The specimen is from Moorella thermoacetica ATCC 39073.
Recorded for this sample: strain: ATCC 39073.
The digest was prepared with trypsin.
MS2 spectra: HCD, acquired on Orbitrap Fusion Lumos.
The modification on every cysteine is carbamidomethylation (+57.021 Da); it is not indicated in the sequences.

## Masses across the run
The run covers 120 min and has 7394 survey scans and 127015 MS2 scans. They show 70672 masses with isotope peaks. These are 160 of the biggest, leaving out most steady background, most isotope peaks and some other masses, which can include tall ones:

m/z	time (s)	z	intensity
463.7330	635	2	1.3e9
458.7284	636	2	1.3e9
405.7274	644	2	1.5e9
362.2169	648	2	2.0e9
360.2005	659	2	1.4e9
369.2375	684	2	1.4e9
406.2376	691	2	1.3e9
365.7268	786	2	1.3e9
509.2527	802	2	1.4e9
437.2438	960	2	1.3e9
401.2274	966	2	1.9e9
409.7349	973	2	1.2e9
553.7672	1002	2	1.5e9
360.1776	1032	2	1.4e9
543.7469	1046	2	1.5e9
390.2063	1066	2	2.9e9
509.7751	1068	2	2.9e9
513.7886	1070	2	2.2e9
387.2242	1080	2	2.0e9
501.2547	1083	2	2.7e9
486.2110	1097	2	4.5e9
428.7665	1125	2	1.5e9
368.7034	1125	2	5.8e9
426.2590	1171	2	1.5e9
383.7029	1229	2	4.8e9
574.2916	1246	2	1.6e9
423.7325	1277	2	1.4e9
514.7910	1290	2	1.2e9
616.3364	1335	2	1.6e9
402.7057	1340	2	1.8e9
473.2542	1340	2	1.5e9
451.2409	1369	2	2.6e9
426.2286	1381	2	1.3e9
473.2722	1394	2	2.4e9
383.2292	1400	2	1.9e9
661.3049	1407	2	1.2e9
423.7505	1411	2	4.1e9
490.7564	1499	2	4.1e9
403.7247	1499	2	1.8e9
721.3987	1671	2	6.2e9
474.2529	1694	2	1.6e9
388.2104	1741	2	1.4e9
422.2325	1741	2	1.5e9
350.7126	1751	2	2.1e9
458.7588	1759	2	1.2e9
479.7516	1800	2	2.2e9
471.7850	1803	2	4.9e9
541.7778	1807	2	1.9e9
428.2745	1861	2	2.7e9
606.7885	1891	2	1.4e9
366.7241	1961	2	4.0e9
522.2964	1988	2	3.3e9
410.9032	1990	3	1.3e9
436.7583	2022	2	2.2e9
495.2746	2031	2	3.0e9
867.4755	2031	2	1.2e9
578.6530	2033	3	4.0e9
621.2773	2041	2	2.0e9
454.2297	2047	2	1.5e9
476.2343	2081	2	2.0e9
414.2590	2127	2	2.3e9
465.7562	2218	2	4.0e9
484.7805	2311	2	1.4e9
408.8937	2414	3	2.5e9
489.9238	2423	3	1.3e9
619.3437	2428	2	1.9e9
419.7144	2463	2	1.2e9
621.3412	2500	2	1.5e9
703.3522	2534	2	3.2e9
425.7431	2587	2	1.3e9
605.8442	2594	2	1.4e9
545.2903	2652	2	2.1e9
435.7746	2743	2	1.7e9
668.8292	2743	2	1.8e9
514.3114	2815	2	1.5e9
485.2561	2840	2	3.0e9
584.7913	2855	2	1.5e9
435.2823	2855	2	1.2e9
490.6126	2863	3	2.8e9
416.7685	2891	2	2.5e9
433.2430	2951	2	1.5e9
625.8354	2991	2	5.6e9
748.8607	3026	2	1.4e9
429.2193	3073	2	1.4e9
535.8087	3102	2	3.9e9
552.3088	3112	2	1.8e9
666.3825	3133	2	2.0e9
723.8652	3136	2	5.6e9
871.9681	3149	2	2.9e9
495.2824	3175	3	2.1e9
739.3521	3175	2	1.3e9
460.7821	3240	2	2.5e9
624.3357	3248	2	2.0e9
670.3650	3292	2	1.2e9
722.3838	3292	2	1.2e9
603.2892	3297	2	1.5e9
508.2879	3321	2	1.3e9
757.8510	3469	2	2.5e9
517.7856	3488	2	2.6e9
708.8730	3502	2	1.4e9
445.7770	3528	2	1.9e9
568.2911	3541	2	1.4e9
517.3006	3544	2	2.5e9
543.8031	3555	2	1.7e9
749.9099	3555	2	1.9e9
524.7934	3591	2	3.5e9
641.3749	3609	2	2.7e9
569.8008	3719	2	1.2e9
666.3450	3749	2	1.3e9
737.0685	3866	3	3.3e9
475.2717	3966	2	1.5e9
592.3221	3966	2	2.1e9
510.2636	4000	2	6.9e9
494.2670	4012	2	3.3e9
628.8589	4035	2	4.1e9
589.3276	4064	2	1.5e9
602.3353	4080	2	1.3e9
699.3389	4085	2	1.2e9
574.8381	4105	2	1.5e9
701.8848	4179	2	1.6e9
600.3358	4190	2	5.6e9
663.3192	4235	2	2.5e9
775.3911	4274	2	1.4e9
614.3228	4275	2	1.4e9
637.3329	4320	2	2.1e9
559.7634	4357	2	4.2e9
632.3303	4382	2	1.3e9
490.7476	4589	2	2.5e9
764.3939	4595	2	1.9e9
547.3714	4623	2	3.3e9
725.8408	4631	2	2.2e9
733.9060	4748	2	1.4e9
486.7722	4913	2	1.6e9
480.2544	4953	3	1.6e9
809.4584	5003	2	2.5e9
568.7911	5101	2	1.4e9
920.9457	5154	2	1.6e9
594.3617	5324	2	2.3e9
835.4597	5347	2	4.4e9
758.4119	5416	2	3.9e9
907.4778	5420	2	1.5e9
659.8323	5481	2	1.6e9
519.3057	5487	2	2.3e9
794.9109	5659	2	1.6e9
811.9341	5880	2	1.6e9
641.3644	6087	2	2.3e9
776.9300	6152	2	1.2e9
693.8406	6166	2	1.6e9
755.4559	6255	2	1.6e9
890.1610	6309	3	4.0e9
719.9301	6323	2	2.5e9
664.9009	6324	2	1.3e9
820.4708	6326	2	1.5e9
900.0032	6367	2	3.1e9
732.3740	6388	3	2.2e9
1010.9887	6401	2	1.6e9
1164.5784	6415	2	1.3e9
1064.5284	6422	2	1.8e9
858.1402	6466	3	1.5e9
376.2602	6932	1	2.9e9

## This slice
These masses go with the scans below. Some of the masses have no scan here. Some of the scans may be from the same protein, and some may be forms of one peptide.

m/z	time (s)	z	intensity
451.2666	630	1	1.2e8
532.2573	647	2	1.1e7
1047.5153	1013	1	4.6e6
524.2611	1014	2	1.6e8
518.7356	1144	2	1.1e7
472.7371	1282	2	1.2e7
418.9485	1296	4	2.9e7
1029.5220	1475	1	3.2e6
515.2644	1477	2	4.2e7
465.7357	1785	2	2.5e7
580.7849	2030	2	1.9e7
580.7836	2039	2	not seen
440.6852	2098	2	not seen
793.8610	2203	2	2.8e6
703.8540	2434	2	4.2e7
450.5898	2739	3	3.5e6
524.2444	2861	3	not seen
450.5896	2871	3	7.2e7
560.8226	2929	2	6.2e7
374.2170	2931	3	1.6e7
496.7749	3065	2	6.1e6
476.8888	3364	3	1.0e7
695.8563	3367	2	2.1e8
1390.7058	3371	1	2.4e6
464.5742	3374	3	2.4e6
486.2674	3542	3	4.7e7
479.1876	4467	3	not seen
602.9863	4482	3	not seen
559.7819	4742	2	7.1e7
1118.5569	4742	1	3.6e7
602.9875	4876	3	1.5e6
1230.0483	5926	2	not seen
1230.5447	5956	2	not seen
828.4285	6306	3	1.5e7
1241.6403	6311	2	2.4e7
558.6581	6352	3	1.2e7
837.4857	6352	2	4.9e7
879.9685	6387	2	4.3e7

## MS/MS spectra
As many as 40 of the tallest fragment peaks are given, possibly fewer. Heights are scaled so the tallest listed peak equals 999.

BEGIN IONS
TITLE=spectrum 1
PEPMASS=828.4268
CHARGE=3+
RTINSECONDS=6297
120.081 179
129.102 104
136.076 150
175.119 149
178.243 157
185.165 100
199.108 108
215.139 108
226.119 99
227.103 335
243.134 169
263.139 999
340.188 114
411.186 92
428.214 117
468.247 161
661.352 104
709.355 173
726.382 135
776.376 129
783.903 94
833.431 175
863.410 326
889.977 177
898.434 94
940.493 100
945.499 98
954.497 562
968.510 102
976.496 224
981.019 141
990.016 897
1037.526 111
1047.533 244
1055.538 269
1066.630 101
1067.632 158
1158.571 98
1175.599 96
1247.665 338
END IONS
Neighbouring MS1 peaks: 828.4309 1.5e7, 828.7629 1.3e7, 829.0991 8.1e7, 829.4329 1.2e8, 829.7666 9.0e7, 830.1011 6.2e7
Proposed peptides:
  QVEAINALEPEIQALSDSDLQAK via the M+1 peak (strong, 85%)
  QVEAINALEPEIQ(deam)ALSDSDLQAK (very weak, 5%)
The extra dalton could be deamidation or an isotope peak.
Protein: Protein translocase subunit SecA (secA, Q2RLX5)
Assigned peaks, assuming the first: 661.352 = y6, 776.376 = y7, 863.410 = y8, 976.496 = y9, 1047.533 = y10, 1175.599 = y11, 709.355 = y13++, 428.214 = b4, 726.382 = b7, 968.510 = b9, 129.102 = y1-H2O, 1158.571 = y11-NH3, 411.186 = b4-NH3, 340.188 = int. LEP, 468.247 = int. PEIQ

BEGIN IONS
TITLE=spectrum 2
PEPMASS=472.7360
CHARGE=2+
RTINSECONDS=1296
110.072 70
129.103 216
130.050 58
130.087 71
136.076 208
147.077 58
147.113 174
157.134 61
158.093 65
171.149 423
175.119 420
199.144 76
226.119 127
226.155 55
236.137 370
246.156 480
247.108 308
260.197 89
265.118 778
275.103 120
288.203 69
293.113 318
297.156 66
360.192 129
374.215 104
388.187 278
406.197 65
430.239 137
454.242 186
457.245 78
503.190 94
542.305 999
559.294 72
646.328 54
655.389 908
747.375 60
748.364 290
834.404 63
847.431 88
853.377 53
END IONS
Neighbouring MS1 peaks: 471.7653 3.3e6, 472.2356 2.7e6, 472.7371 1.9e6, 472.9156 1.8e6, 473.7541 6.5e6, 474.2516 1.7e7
Proposed peptides: not identified

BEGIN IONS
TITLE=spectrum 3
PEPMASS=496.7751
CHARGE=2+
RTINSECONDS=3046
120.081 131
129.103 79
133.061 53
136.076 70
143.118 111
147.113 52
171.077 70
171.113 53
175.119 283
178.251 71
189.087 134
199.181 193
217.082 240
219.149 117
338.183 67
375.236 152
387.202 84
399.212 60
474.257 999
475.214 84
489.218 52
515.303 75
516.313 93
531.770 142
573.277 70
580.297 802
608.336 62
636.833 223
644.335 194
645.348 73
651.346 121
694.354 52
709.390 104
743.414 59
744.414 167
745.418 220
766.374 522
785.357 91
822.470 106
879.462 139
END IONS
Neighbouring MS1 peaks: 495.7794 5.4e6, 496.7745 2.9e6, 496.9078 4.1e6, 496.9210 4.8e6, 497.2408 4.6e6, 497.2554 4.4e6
Proposed peptides:
  ILDALEYR (very strong, 99%)
Protein: Carbon monoxide dehydrogenase/acetyl-CoA synthase subunit beta (P27989)
Assigned peaks: 175.119 = y1, 338.183 = y2, 651.346 = y5, 766.374 = y6, 879.462 = y7, 199.181 = a2, 136.076 = immonium Y

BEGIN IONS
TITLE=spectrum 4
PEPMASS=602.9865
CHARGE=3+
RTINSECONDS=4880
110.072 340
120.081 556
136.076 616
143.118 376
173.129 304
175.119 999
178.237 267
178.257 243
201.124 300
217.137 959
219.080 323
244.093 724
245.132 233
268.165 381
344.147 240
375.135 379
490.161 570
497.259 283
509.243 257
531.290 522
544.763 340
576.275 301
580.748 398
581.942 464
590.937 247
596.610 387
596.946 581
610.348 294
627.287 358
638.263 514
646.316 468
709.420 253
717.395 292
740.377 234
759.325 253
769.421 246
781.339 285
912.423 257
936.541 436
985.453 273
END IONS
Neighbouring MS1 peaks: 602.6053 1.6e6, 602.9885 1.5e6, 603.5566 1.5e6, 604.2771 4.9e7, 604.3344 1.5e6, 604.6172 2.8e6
Proposed peptides:
  HFDVQLMGGIVLHQGR (very strong, 99%)
Protein: Protein translocase subunit SecA (secA, Q2RLX5)
Assigned peaks: 175.119 = y1, 497.259 = y4, 610.348 = y5, 709.420 = y6, 936.541 = y9, 627.287 = b5, 740.377 = b6, 985.453 = b9, 110.072 = immonium H, 120.081 = immonium F

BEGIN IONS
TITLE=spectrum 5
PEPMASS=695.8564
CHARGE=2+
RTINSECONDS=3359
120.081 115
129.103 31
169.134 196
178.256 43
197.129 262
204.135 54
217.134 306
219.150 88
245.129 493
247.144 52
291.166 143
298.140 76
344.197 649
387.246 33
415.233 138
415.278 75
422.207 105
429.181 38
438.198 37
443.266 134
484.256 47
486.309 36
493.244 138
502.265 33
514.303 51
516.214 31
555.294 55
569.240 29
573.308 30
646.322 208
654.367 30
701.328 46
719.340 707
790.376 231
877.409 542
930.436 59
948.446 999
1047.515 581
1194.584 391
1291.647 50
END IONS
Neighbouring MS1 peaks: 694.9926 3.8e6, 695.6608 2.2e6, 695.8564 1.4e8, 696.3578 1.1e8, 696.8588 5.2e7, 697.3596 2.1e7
Proposed peptides:
  VPFVASAPEAMSGK (very strong, 99%)
Protein: Carbon monoxide dehydrogenase/acetyl-CoA synthase subunit beta (P27989)
Assigned peaks: 204.135 = y2, 291.166 = y3, 422.207 = y4, 493.244 = y5, 719.340 = y7, 790.376 = y8, 877.409 = y9, 948.446 = y10, 1047.515 = y11, 1194.584 = y12, 1291.647 = y13, 646.322 = y13++, 197.129 = b2, 344.197 = b3, 443.266 = b4, 514.303 = b5, 129.103 = y1-H2O, 701.328 = y7-H2O, 930.436 = y10-H2O, 654.367 = b7-H2O, 169.134 = a2, 486.309 = a5, 217.134 = int. PF-CO, 219.150 = int. FV-CO, 245.129 = int. PF, 247.144 = int. FV, 298.140 = int. APE, 415.233 = int. PFVA, 429.181 = int. PEAM, 502.265 = int. PFVAS, 516.214 = int. PEAMS, 120.081 = immonium F

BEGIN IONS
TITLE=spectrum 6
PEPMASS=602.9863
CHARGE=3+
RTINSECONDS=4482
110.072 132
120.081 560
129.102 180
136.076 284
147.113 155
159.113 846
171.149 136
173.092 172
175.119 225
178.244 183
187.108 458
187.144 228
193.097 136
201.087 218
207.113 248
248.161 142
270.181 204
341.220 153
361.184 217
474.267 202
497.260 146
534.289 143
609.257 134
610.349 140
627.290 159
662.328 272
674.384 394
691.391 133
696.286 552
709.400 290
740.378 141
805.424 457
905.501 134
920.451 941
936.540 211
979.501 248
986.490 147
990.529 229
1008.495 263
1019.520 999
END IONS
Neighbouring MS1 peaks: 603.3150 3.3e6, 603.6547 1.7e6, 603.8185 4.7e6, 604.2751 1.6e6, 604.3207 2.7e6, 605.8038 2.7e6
Same precursor as scan 4, but 7 min earlier. Shared peaks include that scan's b5, b6, y1, y4, y5 and y9.
Proposed peptides:
  HFDVQLMGGIVLHQGR (strong, 90%)
Protein: Protein translocase subunit SecA (secA, Q2RLX5)
Assigned peaks: 175.119 = y1, 497.260 = y4, 610.349 = y5, 709.400 = y6, 936.540 = y9, 534.289 = y10++, 627.290 = b5, 740.378 = b6, 110.072 = immonium H, 120.081 = immonium F
Probable second peptide in the scan: SVVDMSLLGER, charge 2, m/z 603.32; its peaks: 187.108 = b2, 361.184 = y3, 474.267 = y4, 674.384 = y6, 805.424 = y7, 920.451 = y8, 1019.520 = y9

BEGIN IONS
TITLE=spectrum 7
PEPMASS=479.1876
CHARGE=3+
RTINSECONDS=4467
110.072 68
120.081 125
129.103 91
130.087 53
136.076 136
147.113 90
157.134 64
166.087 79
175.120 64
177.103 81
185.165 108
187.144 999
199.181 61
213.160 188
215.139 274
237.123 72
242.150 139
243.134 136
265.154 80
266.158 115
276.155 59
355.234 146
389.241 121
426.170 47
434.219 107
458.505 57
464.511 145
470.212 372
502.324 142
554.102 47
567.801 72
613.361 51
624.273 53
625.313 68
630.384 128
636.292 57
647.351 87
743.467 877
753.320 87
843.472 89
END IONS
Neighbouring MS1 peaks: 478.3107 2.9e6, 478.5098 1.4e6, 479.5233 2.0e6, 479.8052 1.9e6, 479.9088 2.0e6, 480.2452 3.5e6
Proposed peptides: none found

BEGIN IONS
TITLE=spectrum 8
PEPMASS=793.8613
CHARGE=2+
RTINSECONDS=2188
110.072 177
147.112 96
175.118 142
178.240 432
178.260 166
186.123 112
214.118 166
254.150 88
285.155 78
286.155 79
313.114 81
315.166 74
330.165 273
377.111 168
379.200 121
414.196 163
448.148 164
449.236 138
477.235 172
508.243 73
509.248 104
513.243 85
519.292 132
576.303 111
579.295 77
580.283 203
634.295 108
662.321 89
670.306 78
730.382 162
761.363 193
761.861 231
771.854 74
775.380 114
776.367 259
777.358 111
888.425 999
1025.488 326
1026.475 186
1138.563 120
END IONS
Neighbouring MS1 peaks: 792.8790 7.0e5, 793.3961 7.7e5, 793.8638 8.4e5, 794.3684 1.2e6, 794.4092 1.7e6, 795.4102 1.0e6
Proposed peptides:
  DNM(ox)ALHPEEMVQR via the M+1 peak (very strong, 99%)
Protein: Protein translocase subunit SecA (secA, Q2RLX5)
Assigned peaks: 175.118 = y1, 662.321 = y5, 888.425 = y7, 1025.488 = y8, 513.243 = y8++, 1138.563 = y9, 377.111 = b3, 448.148 = b4, 670.306 = y11-NH3++, 313.114 = b3-CH4SO, 634.295 = b6-CH4SO, 110.072 = immonium H

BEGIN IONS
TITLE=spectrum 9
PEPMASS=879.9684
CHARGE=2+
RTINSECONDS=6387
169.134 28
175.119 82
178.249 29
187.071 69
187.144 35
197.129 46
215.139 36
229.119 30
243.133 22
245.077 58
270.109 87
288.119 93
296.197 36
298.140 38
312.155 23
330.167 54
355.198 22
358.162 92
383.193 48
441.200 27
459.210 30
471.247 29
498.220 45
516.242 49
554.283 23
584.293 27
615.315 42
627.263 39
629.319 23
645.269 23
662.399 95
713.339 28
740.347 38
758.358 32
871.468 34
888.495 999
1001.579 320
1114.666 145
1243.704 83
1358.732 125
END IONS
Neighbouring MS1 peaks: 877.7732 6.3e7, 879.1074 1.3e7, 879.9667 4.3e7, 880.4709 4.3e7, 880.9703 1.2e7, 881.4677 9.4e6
Proposed peptides:
  GETLDELLPEAFAVVR (very strong, 99%)
Protein: Protein translocase subunit SecA (secA, Q2RLX5)
Assigned peaks: 175.119 = y1, 662.399 = y6, 888.495 = y8, 1001.579 = y9, 1114.666 = y10, 1243.704 = y11, 1358.732 = y12, 187.071 = b2, 288.119 = b3, 645.269 = b6, 758.358 = b7, 270.109 = b3-H2O, 383.193 = b4-H2O, 498.220 = b5-H2O, 627.263 = b6-H2O, 740.347 = b7-H2O, 187.144 = int. TL-CO, 197.129 = int. TL-H2O, 215.139 = int. TL, 229.119 = int. LD, 243.133 = int. EL, 245.077 = int. DE, 298.140 = int. PEA, 312.155 = int. TLD-H2O, 330.167 = int. TLD, 358.162 = int. LDE, 459.210 = int. ETLD, 471.247 = int. LDEL, 516.242 = int. PEAFA, 615.315 = int. PEAFAV

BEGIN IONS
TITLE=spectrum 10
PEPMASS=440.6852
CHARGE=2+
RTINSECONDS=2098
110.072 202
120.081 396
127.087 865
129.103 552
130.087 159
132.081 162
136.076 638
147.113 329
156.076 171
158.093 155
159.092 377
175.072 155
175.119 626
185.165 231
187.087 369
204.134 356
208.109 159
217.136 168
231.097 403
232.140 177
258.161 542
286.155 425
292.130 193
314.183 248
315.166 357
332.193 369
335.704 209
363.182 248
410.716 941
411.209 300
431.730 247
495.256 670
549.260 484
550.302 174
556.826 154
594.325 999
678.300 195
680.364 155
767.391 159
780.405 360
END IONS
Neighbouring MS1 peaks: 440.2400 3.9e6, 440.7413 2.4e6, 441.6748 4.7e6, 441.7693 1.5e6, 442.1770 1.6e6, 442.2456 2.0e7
Proposed peptides:
  DSEWMGR (very strong, 98%)
Protein: Protein translocase subunit SecA (secA, Q2RLX5)
Assigned peaks: 175.119 = y1, 232.140 = y2, 363.182 = y3, 549.260 = y4, 678.300 = y5, 158.093 = y1-NH3, 175.072 = a2, 159.092 = immonium W

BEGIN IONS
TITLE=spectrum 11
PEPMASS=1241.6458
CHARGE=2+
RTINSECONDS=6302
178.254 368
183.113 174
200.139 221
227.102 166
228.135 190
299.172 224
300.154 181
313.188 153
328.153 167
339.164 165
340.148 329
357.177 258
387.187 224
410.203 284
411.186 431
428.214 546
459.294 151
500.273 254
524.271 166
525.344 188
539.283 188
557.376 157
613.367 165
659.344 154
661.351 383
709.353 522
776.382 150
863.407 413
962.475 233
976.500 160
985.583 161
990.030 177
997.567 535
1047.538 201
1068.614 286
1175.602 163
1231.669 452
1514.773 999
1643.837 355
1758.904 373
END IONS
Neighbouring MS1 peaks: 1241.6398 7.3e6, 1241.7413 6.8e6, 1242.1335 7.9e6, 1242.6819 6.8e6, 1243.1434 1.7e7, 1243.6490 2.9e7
Proposed peptides:
  QVEAINALEPEIQALSDSDLQAK (strong, 90%)
Protein: Protein translocase subunit SecA (secA, Q2RLX5)
Assigned peaks: 459.294 = y4, 661.351 = y6, 776.382 = y7, 863.407 = y8, 976.500 = y9, 1047.538 = y10, 1175.602 = y11, 709.353 = y13++, 1514.773 = y14, 1643.837 = y15, 228.135 = b2, 357.177 = b3, 428.214 = b4, 962.475 = y18-H2O++, 339.164 = b3-H2O, 340.148 = b3-NH3, 410.203 = b4-H2O, 411.186 = b4-NH3, 524.271 = b5-NH3, 200.139 = a2, 227.102 = int. EP, 299.172 = int. AIN, 300.154 = int. VEA, 313.188 = int. IQA, 387.187 = int. ALSD, 539.283 = int. PEIQA

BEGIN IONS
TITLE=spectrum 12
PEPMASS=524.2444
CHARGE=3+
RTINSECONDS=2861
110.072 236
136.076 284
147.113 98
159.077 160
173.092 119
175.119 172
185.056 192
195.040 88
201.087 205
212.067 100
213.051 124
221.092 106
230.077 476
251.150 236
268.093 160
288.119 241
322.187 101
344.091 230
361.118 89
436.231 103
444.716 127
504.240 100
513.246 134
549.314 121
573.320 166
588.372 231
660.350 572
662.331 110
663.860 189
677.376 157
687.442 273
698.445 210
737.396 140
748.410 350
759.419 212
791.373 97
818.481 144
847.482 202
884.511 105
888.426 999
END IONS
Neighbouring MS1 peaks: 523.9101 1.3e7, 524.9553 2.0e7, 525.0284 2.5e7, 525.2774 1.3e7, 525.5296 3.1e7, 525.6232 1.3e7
Proposed peptides:
  DNMALHPEEMVQR via the M+1 peak (very strong, 99%)
Protein: Protein translocase subunit SecA (secA, Q2RLX5)
Assigned peaks: 175.119 = y1, 662.331 = y5, 791.373 = y6, 888.426 = y7, 444.716 = y7++, 513.246 = y8++, 230.077 = b2, 361.118 = b3, 504.240 = y8-H2O++, 212.067 = b2-H2O, 213.051 = b2-NH3, 344.091 = b3-NH3, 322.187 = int. ALH, 110.072 = immonium H

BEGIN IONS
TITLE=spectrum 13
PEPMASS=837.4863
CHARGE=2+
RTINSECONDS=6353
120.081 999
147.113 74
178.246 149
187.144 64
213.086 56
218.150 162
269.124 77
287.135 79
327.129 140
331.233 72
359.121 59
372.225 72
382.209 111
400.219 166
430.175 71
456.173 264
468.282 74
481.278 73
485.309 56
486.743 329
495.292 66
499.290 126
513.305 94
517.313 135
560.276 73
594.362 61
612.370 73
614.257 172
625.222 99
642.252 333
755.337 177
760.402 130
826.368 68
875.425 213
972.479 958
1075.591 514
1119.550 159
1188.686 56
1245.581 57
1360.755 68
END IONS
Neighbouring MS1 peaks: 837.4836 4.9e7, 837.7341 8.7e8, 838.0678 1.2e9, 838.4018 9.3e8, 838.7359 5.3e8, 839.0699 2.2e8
Proposed peptides:
  TLVATLPAYLNALTGR (strong, 90%)
Protein: Protein translocase subunit SecA (secA, Q2RLX5)
Assigned peaks: 517.313 = y5, 1075.591 = y10, 1188.686 = y11, 1360.755 = y13, 499.290 = y5-H2O, 468.282 = b5-H2O, 187.144 = a2
Probable second peptide in the scan: IGGTALVENSMDGFFPDNEWIAK, charge 3, m/z 837.73; its peaks: 147.113 = y1, 218.150 = y2, 331.233 = y3, 400.219 = b5, 513.305 = b6, 612.370 = b7, 760.402 = y6, 875.425 = y7, 972.479 = y8, 1119.550 = y9, 1245.581 = b13

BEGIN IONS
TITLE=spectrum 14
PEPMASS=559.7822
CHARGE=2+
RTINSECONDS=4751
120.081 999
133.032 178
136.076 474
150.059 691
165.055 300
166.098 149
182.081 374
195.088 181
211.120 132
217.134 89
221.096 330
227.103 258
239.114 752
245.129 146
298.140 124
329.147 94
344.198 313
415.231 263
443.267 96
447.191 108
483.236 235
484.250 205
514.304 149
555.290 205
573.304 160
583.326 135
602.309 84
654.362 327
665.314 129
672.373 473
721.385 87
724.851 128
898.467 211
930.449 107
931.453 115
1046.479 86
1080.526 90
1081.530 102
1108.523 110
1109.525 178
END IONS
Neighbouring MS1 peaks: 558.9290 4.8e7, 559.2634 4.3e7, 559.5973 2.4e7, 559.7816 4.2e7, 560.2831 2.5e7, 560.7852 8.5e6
Relative to scan 5, the neutral mass is about 272.15 Da lighter. Shared peaks include that scan's b3, b4 and b5. Shifted by that mass: that scan's y4 to 150.059 (y1 here), y5 to 221.096 (y2 here), y7 to 447.191 (y4 here).
Proposed peptides:
  VPFVASAPEAM (very strong, 99%)
Protein: Carbon monoxide dehydrogenase/acetyl-CoA synthase subunit beta (P27989)
Assigned peaks: 150.059 = y1, 221.096 = y2, 447.191 = y4, 344.198 = b3, 443.267 = b4, 514.304 = b5, 672.373 = b7, 898.467 = b9, 583.326 = b6-H2O, 654.362 = b7-H2O, 217.134 = int. PF-CO, 227.103 = int. PE, 245.129 = int. PF, 298.140 = int. APE, 573.304 = int. PFVASA, 120.081 = immonium F

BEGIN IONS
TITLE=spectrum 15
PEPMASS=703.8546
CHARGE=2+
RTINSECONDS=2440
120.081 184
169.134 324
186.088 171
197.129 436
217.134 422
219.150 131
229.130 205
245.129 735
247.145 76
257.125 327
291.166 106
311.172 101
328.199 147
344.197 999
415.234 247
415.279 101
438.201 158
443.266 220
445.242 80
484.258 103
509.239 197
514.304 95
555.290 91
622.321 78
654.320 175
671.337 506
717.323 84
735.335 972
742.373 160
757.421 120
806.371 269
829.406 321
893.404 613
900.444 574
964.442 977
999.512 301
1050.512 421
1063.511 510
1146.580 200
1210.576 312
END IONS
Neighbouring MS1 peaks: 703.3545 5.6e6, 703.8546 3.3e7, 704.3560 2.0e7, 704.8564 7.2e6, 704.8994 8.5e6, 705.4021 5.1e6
Relative to scan 5, the neutral mass is about 16.00 Da heavier. The peaks in common include that scan's b2, b3, b4, b5 and y3. Shifted by that mass: scan 5's y4 to 438.201, y5 to 509.239, y7 to 735.335, y8 to 806.371, y9 to 893.404.
Proposed peptides:
  VPFVASAPEAM(ox)SGK (very strong, 99%)
Protein: Carbon monoxide dehydrogenase/acetyl-CoA synthase subunit beta (P27989)
Assigned peaks: 291.166 = y3, 438.201 = y4, 509.239 = y5, 735.335 = y7, 806.371 = y8, 893.404 = y9, 964.442 = y10, 1063.511 = y11, 1210.576 = y12, 654.320 = y13++, 197.129 = b2, 344.197 = b3, 443.266 = b4, 514.304 = b5, 445.242 = y5-CH4SO, 671.337 = y7-CH4SO, 717.323 = y7-H2O, 742.373 = y8-CH4SO, 829.406 = y9-CH4SO, 900.444 = y10-CH4SO, 999.512 = y11-CH4SO, 1146.580 = y12-CH4SO, 622.321 = y13-CH4SO++, 169.134 = a2, 217.134 = int. PF-CO, 219.150 = int. FV-CO, 245.129 = int. PF, 247.145 = int. FV, 415.234 = int. PFVA, 120.081 = immonium F

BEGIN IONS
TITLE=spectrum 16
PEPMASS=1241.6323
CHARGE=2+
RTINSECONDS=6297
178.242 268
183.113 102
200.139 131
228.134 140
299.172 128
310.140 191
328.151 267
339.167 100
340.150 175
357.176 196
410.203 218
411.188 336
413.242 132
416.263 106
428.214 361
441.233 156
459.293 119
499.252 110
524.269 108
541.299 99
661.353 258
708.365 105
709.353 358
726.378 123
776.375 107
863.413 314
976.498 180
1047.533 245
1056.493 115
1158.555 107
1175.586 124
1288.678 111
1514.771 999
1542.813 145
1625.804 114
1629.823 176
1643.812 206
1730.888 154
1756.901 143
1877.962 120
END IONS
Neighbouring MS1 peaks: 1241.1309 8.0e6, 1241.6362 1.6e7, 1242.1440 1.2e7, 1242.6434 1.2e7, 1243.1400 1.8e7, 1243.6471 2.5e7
Same precursor as scan 11 and at about the same time. Shared peaks include scan 11's y6, y7, y8, y9, y10, y11, y14 and y15.
Proposed peptides:
  QVEAINALEPEIQALSDSDLQAK (strong, 90%)
Protein: Protein translocase subunit SecA (secA, Q2RLX5)
Assigned peaks: 459.293 = y4, 661.353 = y6, 776.375 = y7, 863.413 = y8, 976.498 = y9, 1047.533 = y10, 1175.586 = y11, 1288.678 = y12, 1514.771 = y14, 1643.812 = y15, 1756.901 = y16, 228.134 = b2, 357.176 = b3, 428.214 = b4, 541.299 = b5, 726.378 = b7, 1158.555 = y11-NH3, 1625.804 = y15-H2O, 339.167 = b3-H2O, 340.150 = b3-NH3, 410.203 = b4-H2O, 411.188 = b4-NH3, 524.269 = b5-NH3, 708.365 = b7-H2O, 200.139 = a2, 299.172 = int. AIN, 413.242 = int. VEAI

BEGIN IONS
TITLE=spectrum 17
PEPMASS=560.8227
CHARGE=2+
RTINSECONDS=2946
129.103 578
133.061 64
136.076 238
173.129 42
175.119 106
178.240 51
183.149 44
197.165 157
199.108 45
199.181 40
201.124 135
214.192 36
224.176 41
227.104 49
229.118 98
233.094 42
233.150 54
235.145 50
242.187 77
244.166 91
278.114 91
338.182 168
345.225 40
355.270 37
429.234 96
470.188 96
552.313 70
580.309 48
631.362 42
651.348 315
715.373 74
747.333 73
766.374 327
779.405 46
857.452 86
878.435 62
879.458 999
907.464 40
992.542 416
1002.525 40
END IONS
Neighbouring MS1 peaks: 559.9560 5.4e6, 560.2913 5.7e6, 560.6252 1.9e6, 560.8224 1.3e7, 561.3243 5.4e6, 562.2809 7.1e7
Against scan 3, the neutral mass is about 128.10 Da heavier. Shared peaks include that scan's y1, y2, y5, y6 and y7.
Proposed peptides:
  KILDALEYR (very strong, 99%)
Protein: Carbon monoxide dehydrogenase/acetyl-CoA synthase subunit beta (P27989)
Assigned peaks: 175.119 = y1, 338.182 = y2, 580.309 = y4, 651.348 = y5, 766.374 = y6, 879.458 = y7, 992.542 = y8, 242.187 = b2, 355.270 = b3, 224.176 = b2-H2O, 214.192 = a2, 552.313 = parent-NH3++, 201.124 = int. LD-CO, 229.118 = int. LD, 136.076 = immonium Y

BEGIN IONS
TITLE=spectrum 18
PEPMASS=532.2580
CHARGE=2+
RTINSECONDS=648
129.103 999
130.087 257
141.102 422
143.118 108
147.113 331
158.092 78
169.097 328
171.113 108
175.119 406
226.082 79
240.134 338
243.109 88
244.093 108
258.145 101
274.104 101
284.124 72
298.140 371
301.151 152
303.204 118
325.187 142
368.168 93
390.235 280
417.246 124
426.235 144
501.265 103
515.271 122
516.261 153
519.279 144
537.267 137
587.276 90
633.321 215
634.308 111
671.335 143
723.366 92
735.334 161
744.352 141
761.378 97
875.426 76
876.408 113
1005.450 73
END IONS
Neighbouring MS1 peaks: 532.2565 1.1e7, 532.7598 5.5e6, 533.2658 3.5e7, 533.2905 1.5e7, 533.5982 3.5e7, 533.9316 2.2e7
Proposed peptides:
  VASAPEAM(ox)SGK (very strong, 99%)
Protein: Carbon monoxide dehydrogenase/acetyl-CoA synthase subunit beta (P27989)
Assigned peaks: 147.113 = y1, 735.334 = y7, 368.168 = y7++, 171.113 = b2, 258.145 = b3, 426.235 = b5, 129.103 = y1-H2O, 130.087 = y1-NH3, 671.335 = y7-CH4SO, 240.134 = b3-H2O, 537.267 = b6-H2O, 143.118 = a2, 298.140 = int. APE

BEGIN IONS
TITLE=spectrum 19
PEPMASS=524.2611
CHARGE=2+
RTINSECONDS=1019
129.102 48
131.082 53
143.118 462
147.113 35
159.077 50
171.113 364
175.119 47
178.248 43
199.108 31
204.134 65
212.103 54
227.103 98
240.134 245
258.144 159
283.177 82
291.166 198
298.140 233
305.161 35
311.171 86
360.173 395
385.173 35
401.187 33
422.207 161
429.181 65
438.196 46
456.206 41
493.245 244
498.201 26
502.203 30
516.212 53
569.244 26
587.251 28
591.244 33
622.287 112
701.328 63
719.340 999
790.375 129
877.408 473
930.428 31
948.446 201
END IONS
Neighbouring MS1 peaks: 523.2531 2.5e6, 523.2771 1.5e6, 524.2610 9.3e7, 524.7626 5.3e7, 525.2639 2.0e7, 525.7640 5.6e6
Compared with scan 18, the neutral mass is about 15.99 Da lighter. The peaks in common include that scan's b2, b3 and y1. Shifted by that mass, divided by the ion's charge: that scan's y7 to 719.340, y7++ to 360.173.
Proposed peptides:
  VASAPEAMSGK (very strong, 99%)
Protein: Carbon monoxide dehydrogenase/acetyl-CoA synthase subunit beta (P27989)
Assigned peaks: 147.113 = y1, 204.134 = y2, 291.166 = y3, 422.207 = y4, 493.245 = y5, 622.287 = y6, 719.340 = y7, 360.173 = y7++, 790.375 = y8, 877.408 = y9, 948.446 = y10, 171.113 = b2, 258.144 = b3, 129.102 = y1-H2O, 701.328 = y7-H2O, 930.428 = y10-H2O, 240.134 = b3-H2O, 311.171 = b4-H2O, 143.118 = a2, 131.082 = int. AS-CO, 159.077 = int. AS, 199.108 = int. PE-CO, 227.103 = int. PE, 298.140 = int. APE, 385.173 = int. SAPE, 429.181 = int. PEAM, 516.212 = int. PEAMS

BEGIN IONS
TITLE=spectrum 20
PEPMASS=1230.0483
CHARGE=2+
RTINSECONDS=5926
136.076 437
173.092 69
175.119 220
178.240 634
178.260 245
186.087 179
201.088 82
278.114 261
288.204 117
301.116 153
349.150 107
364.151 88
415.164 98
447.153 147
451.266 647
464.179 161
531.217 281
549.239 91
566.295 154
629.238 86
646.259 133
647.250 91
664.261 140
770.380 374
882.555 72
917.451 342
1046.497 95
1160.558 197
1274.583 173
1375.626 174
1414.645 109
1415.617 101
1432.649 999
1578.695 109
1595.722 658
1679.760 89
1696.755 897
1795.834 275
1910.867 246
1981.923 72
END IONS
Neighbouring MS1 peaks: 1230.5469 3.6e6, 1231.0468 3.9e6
Proposed peptides:
  EAYNADVTYGTNNEFGFDYLR (very strong, 99%)
Protein: Protein translocase subunit SecA (secA, Q2RLX5)
Assigned peaks: 175.119 = y1, 288.204 = y2, 451.266 = y3, 566.295 = y4, 770.380 = y6, 917.451 = y7, 1046.497 = y8, 1160.558 = y9, 1274.583 = y10, 1375.626 = y11, 1432.649 = y12, 1595.722 = y13, 1696.755 = y14, 1795.834 = y15, 1910.867 = y16, 1981.923 = y17, 201.088 = b2, 364.151 = b3, 549.239 = b5, 664.261 = b6, 1414.645 = y12-H2O, 1415.617 = y12-NH3, 1578.695 = y13-NH3, 1679.760 = y14-NH3, 531.217 = b5-H2O, 646.259 = b6-H2O, 173.092 = a2, 186.087 = int. NA, 278.114 = int. YN, 301.116 = int. NAD, 349.150 = int. AYN, 464.179 = int. YNAD, 136.076 = immonium Y

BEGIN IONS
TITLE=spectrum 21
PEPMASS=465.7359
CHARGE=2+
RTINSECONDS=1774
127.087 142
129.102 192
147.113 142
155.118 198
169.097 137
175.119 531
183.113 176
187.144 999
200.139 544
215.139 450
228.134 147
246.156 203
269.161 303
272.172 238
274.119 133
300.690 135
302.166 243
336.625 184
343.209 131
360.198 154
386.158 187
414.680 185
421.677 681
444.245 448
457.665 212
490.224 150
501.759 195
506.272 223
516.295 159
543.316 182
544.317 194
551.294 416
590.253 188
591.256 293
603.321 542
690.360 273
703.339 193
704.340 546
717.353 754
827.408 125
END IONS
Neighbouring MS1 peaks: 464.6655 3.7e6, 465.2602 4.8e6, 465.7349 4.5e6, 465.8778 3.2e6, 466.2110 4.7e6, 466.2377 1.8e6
Proposed peptides:
  NLLDDNAR (very strong, 99%)
Protein: Protein translocase subunit SecA (secA, Q2RLX5)
Assigned peaks: 175.119 = y1, 246.156 = y2, 360.198 = y3, 590.253 = y5, 703.339 = y6, 228.134 = b2, 200.139 = a2

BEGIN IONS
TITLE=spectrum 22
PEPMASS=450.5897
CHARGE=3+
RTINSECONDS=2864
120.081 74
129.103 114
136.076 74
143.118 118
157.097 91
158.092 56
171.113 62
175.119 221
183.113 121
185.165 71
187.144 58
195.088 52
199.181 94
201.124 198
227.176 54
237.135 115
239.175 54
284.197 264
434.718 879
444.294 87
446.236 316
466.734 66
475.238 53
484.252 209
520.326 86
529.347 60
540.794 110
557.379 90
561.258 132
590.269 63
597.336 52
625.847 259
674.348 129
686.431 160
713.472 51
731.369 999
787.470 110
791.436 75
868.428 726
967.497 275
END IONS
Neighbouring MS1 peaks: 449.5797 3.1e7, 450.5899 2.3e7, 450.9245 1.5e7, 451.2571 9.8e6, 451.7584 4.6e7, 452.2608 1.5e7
Proposed peptides:
  VGLIVHGLDAAER (very strong, 99%)
Protein: Protein translocase subunit SecA (secA, Q2RLX5)
Assigned peaks: 175.119 = y1, 446.236 = y4, 561.258 = y5, 674.348 = y6, 731.369 = y7, 868.428 = y8, 434.718 = y8++, 967.497 = y9, 484.252 = y9++, 540.794 = y10++, 597.336 = y11++, 625.847 = y12++, 157.097 = b2, 158.092 = y1-NH3, 129.103 = a2, 143.118 = int. GL-CO, 171.113 = int. GL, 195.088 = int. HG, 199.181 = int. LI-CO, 227.176 = int. LI, 237.135 = int. VH, 284.197 = int. GLI

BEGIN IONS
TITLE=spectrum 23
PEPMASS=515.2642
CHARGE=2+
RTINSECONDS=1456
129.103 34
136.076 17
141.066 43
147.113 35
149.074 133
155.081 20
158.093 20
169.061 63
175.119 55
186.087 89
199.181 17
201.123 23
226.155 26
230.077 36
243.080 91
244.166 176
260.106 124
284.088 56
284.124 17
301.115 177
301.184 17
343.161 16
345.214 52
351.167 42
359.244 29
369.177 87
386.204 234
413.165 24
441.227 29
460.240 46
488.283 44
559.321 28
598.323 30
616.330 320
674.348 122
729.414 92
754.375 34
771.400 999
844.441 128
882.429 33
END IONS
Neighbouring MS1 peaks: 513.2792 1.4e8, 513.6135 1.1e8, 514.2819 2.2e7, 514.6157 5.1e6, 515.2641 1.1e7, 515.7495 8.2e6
Proposed peptides:
  ANDLGVDTPK (very strong, 99%)
Protein: Carbon monoxide dehydrogenase/acetyl-CoA synthase subunit beta (P27989)
Assigned peaks: 147.113 = y1, 244.166 = y2, 345.214 = y3, 460.240 = y4, 616.330 = y6, 729.414 = y7, 844.441 = y8, 186.087 = b2, 301.115 = b3, 129.103 = y1-H2O, 226.155 = y2-H2O, 598.323 = y6-H2O, 169.061 = b2-NH3, 284.088 = b3-NH3, 158.093 = a2, 343.161 = int. NDL

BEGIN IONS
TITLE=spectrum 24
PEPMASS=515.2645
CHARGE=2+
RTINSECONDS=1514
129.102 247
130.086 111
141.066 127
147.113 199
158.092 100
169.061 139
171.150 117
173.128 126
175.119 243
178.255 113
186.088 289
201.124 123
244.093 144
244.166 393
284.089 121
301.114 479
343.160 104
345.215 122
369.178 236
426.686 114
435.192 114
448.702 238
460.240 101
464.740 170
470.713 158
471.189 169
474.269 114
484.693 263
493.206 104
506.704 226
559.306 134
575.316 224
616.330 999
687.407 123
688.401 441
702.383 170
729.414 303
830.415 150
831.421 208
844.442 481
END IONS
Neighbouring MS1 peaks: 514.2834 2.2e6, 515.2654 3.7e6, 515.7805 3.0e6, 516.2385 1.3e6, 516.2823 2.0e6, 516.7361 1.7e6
The same precursor as scan 23. The peaks in common include that scan's b3, y1, y2, y3, y4, y6, y7 and y8.
Proposed peptides:
  ANDLGVDTPK (very strong, 99%)
Protein: Carbon monoxide dehydrogenase/acetyl-CoA synthase subunit beta (P27989)
Assigned peaks: 147.113 = y1, 244.166 = y2, 345.215 = y3, 460.240 = y4, 559.306 = y5, 616.330 = y6, 729.414 = y7, 844.442 = y8, 186.088 = b2, 301.114 = b3, 129.102 = y1-H2O, 130.086 = y1-NH3, 169.061 = b2-NH3, 284.089 = b3-NH3, 158.092 = a2, 343.160 = int. NDL

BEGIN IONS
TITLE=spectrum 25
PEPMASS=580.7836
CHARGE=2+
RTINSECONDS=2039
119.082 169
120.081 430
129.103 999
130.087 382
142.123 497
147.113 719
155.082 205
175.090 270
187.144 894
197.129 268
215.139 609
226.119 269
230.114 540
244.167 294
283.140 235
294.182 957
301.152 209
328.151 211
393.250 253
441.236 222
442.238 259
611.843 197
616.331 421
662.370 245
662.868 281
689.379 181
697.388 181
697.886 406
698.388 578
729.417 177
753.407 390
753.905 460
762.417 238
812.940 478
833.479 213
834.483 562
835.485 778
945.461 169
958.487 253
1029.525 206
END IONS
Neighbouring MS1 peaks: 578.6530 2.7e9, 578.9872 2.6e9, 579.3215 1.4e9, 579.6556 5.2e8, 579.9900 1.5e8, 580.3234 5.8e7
Against scan 24, the neutral mass is about 131.04 Da heavier. The peaks in common include that scan's y1, y2, y6 and y7.
Proposed peptides:
  MANDLGVDTPK (very strong, 99%)
Protein: Carbon monoxide dehydrogenase/acetyl-CoA synthase subunit beta (P27989)
Assigned peaks: 147.113 = y1, 244.167 = y2, 616.331 = y6, 729.417 = y7, 958.487 = y9, 1029.525 = y10, 129.103 = y1-H2O, 130.087 = y1-NH3, 175.090 = a2

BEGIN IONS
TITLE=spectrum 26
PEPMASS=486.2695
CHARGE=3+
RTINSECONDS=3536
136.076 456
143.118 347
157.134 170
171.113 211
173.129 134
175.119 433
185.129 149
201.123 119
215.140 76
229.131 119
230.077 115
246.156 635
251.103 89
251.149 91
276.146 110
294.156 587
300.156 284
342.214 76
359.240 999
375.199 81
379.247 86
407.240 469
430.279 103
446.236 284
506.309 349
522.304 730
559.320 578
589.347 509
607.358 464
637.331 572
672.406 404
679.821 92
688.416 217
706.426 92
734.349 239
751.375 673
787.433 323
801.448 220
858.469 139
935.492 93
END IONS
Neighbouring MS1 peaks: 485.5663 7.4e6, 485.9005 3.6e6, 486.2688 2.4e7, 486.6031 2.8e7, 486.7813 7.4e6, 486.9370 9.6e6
Proposed peptides:
  GVHIVTVNDYLAR (very strong, 99%)
Protein: Protein translocase subunit SecA (secA, Q2RLX5)
Assigned peaks: 175.119 = y1, 246.156 = y2, 359.240 = y3, 522.304 = y4, 637.331 = y5, 751.375 = y6, 294.156 = b3, 407.240 = b4, 506.309 = b5, 607.358 = b6, 706.426 = b7, 935.492 = b9, 229.131 = y2-NH3, 342.214 = y3-NH3, 734.349 = y6-NH3, 276.146 = b3-H2O, 589.347 = b6-H2O, 688.416 = b7-H2O, 379.247 = a4, 157.134 = int. LA-CO, 173.129 = int. VT-CO, 185.129 = int. LA, 201.123 = int. VT, 230.077 = int. ND, 251.149 = int. HI, 136.076 = immonium Y

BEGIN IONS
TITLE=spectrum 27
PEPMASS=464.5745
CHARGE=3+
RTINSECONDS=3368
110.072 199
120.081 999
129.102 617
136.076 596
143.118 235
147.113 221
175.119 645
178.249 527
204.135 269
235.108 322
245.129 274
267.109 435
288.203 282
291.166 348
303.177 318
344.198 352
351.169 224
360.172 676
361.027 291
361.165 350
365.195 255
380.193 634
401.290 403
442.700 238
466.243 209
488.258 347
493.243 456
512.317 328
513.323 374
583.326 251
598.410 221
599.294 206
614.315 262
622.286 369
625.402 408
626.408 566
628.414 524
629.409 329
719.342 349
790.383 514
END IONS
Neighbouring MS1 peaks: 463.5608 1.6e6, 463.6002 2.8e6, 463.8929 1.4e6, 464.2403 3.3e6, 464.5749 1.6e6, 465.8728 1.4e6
Proposed peptides:
  VPFVASAPEAMSGK via the M+1 peak (very strong, 99%)
Protein: Carbon monoxide dehydrogenase/acetyl-CoA synthase subunit beta (P27989)
Assigned peaks: 147.113 = y1, 204.135 = y2, 291.166 = y3, 493.243 = y5, 622.286 = y6, 719.342 = y7, 360.172 = y7++, 790.383 = y8, 344.198 = b3, 129.102 = y1-H2O, 351.169 = y7-H2O++, 583.326 = b6-H2O, 120.081 = immonium F

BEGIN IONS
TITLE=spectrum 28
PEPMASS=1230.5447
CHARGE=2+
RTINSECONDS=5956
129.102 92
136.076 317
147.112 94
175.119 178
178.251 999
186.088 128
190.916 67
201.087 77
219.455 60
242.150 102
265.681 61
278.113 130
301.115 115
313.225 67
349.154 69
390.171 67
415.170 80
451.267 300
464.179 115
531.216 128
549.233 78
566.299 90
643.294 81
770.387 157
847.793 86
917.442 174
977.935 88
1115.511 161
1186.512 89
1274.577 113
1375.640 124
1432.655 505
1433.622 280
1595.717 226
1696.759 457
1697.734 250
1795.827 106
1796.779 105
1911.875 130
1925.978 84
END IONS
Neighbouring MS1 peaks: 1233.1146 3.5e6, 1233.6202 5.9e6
Proposed peptides:
  EAYNADVTYGTNNEFGFDYLR via the M+1 peak (very strong, 99%)
Protein: Protein translocase subunit SecA (secA, Q2RLX5)
Assigned peaks: 175.119 = y1, 451.267 = y3, 566.299 = y4, 770.387 = y6, 917.442 = y7, 1274.577 = y10, 1375.640 = y11, 1432.655 = y12, 1595.717 = y13, 1696.759 = y14, 1795.827 = y15, 201.087 = b2, 549.233 = b5, 531.216 = b5-H2O, 186.088 = int. NA, 278.113 = int. YN, 301.115 = int. NAD, 349.154 = int. AYN, 464.179 = int. YNAD, 136.076 = immonium Y

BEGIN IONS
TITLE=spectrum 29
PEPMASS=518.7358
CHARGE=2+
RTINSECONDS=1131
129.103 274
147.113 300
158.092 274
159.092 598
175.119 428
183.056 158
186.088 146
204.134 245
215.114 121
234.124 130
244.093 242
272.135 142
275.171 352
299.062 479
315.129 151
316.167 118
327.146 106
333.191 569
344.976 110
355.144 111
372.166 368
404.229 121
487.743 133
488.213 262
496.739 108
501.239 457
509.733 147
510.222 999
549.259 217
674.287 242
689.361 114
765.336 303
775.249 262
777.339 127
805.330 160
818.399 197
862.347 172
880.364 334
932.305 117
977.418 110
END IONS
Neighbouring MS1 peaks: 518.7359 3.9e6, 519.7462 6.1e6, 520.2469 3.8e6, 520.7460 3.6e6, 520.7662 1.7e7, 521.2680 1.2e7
Proposed peptides:
  RDSEWMGR (very strong, 99%)
Protein: Protein translocase subunit SecA (secA, Q2RLX5)
Assigned peaks: 175.119 = y1, 549.259 = y4, 765.336 = y6, 880.364 = y7, 272.135 = b2, 488.213 = b4, 674.287 = b5, 805.330 = b6, 862.347 = b7, 158.092 = y1-NH3, 215.114 = y2-NH3, 777.339 = a6, 509.733 = parent-H2O++, 510.222 = parent-NH3++, 159.092 = immonium W

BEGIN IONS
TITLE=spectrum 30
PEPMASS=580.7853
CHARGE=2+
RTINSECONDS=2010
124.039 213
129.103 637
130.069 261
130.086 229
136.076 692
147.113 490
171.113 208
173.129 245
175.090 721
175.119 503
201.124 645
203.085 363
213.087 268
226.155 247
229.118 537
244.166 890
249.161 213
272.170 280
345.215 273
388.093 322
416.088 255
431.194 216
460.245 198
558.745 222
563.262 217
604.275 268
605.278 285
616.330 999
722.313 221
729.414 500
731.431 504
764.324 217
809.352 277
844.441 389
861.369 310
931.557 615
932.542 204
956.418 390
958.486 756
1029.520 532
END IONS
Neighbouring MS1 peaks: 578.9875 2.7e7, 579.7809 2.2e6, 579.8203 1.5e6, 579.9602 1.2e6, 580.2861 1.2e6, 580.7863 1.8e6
Same precursor as scan 25 and at about the same time. Recurring here: that scan's y1, y2, y6, y7, y9 and y10.
Proposed peptides:
  MANDLGVDTPK (very strong, 99%)
Protein: Carbon monoxide dehydrogenase/acetyl-CoA synthase subunit beta (P27989)
Assigned peaks: 147.113 = y1, 244.166 = y2, 345.215 = y3, 460.245 = y4, 616.330 = y6, 729.414 = y7, 844.441 = y8, 958.486 = y9, 1029.520 = y10, 203.085 = b2, 129.103 = y1-H2O, 130.086 = y1-NH3, 226.155 = y2-H2O, 175.090 = a2, 171.113 = int. LG, 201.124 = int. DL-CO, 229.118 = int. DL

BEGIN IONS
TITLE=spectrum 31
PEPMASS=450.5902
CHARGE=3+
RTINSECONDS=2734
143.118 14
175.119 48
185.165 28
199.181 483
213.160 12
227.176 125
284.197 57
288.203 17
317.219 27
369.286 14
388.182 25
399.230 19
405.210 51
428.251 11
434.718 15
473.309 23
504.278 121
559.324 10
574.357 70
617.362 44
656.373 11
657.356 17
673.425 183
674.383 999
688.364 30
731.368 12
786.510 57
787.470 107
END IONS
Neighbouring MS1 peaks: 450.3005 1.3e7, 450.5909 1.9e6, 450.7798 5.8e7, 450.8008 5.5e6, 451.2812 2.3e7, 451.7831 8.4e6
The same precursor as scan 22, but 2 min earlier. Recurring here: scan 22's y1, y7 and y8++.
Proposed peptides:
  VGLIVHGLDAAER (strong, 90%)
Protein: Protein translocase subunit SecA (secA, Q2RLX5)
Assigned peaks: 175.119 = y1, 731.368 = y7, 434.718 = y8++
Probable second peptide in the scan: LIGLVTER, charge 2, m/z 450.78; its peaks: 227.176 = b2, 284.197 = b3, 405.210 = y3, 504.278 = y4, 617.362 = y5, 674.383 = y6, 787.470 = y7

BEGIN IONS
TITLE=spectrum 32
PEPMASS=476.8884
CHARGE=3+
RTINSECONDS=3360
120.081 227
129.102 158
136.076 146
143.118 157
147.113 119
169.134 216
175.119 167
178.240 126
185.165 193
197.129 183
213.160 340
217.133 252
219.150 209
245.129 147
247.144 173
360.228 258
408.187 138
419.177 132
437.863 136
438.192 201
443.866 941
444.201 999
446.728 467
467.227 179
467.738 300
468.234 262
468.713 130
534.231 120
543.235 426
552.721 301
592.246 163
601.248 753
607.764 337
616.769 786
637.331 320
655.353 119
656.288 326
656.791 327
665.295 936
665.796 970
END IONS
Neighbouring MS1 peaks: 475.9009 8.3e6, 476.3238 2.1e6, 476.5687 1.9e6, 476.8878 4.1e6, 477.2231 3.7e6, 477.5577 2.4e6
Proposed peptides:
  VPFVASAPEAMSGK with a calcium ion in place of two protons (+37.947 Da); the site is not settled (very weak, 30%)
Protein: Carbon monoxide dehydrogenase/acetyl-CoA synthase subunit beta (P27989), if the peptide is right
Assigned peaks: 147.113 = y1, 543.235 = y11++, 616.769 = y12++, 665.295 = y13++, 443.866 = y13+++, 197.129 = b2, 129.102 = y1-H2O, 534.231 = y11-H2O++, 607.764 = y12-H2O++, 656.288 = y13-H2O++, 169.134 = a2, 120.081 = immonium F, 444.201 = y13+++ isotope, 656.791 = y13-H2O++ isotope, 665.796 = y13++ isotope

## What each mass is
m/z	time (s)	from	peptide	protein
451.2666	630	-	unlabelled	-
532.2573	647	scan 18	VASAPEAM(ox)SGK	Carbon monoxide dehydrogenase/acetyl-CoA synthase subunit beta (P27989)
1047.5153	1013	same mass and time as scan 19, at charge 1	VASAPEAMSGK	Carbon monoxide dehydrogenase/acetyl-CoA synthase subunit beta (P27989)
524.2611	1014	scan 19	VASAPEAMSGK	Carbon monoxide dehydrogenase/acetyl-CoA synthase subunit beta (P27989)
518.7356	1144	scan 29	RDSEWMGR	secA
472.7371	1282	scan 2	unlabelled	-
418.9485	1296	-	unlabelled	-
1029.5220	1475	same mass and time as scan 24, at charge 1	ANDLGVDTPK	Carbon monoxide dehydrogenase/acetyl-CoA synthase subunit beta (P27989)
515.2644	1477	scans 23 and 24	ANDLGVDTPK	Carbon monoxide dehydrogenase/acetyl-CoA synthase subunit beta (P27989)
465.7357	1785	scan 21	NLLDDNAR	secA
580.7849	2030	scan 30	MANDLGVDTPK	Carbon monoxide dehydrogenase/acetyl-CoA synthase subunit beta (P27989)
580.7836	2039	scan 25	MANDLGVDTPK	Carbon monoxide dehydrogenase/acetyl-CoA synthase subunit beta (P27989)
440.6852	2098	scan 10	DSEWMGR	secA
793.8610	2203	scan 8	DNM(ox)ALHPEEMVQR via the M+1 peak	secA
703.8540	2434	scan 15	VPFVASAPEAM(ox)SGK	Carbon monoxide dehydrogenase/acetyl-CoA synthase subunit beta (P27989)
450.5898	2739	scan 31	VGLIVHGLDAAER	secA
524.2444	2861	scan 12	DNMALHPEEMVQR via the M+1 peak	secA
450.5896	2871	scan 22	VGLIVHGLDAAER	secA
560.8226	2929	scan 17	KILDALEYR	Carbon monoxide dehydrogenase/acetyl-CoA synthase subunit beta (P27989)
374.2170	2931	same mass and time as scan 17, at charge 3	KILDALEYR	Carbon monoxide dehydrogenase/acetyl-CoA synthase subunit beta (P27989)
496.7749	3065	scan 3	ILDALEYR	Carbon monoxide dehydrogenase/acetyl-CoA synthase subunit beta (P27989)
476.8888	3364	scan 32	VPFVASAPEAMSGK and a calcium ion in place of two protons (+37.947 Da), position not fixed by the fragments (only a guess)	Carbon monoxide dehydrogenase/acetyl-CoA synthase subunit beta (P27989), if the peptide is right
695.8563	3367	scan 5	VPFVASAPEAMSGK	Carbon monoxide dehydrogenase/acetyl-CoA synthase subunit beta (P27989)
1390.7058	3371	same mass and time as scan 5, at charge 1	VPFVASAPEAMSGK	Carbon monoxide dehydrogenase/acetyl-CoA synthase subunit beta (P27989)
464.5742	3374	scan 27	VPFVASAPEAMSGK via the M+1 peak	Carbon monoxide dehydrogenase/acetyl-CoA synthase subunit beta (P27989)
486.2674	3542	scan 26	GVHIVTVNDYLAR	secA
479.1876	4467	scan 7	unlabelled	-
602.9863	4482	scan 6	HFDVQLMGGIVLHQGR	secA
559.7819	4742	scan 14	VPFVASAPEAM	Carbon monoxide dehydrogenase/acetyl-CoA synthase subunit beta (P27989)
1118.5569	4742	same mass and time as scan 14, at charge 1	VPFVASAPEAM	Carbon monoxide dehydrogenase/acetyl-CoA synthase subunit beta (P27989)
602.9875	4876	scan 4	HFDVQLMGGIVLHQGR	secA
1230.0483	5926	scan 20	EAYNADVTYGTNNEFGFDYLR	secA
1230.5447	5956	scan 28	EAYNADVTYGTNNEFGFDYLR via the M+1 peak	secA
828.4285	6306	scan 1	QVEAINALEPEIQALSDSDLQAK via the M+1 peak	secA
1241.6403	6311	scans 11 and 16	QVEAINALEPEIQALSDSDLQAK	secA
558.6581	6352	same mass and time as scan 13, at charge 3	TLVATLPAYLNALTGR	secA
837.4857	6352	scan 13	TLVATLPAYLNALTGR	secA
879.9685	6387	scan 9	GETLDELLPEAFAVVR	secA

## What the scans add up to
- Scans 1, 4, 6, 8, 9, 10, 11, 12, 13, 16, 20, 21, 22, 26, 28, 29 and 31: 11 peptides of Protein translocase subunit SecA (secA, Q2RLX5). These scans cover residues 8-15, 23-45, 56-71, 82-97, 108-144, 153-165 and 167-200 of its 896 residues.
- Scans 3, 5, 14, 15, 17, 18, 19, 23, 24, 25, 27 and 30: 7 peptides of Carbon monoxide dehydrogenase/acetyl-CoA synthase subunit beta (P27989). These scans cover residues 563-587 and 644-652 of its 674 residues. Scan 32 may belong here too.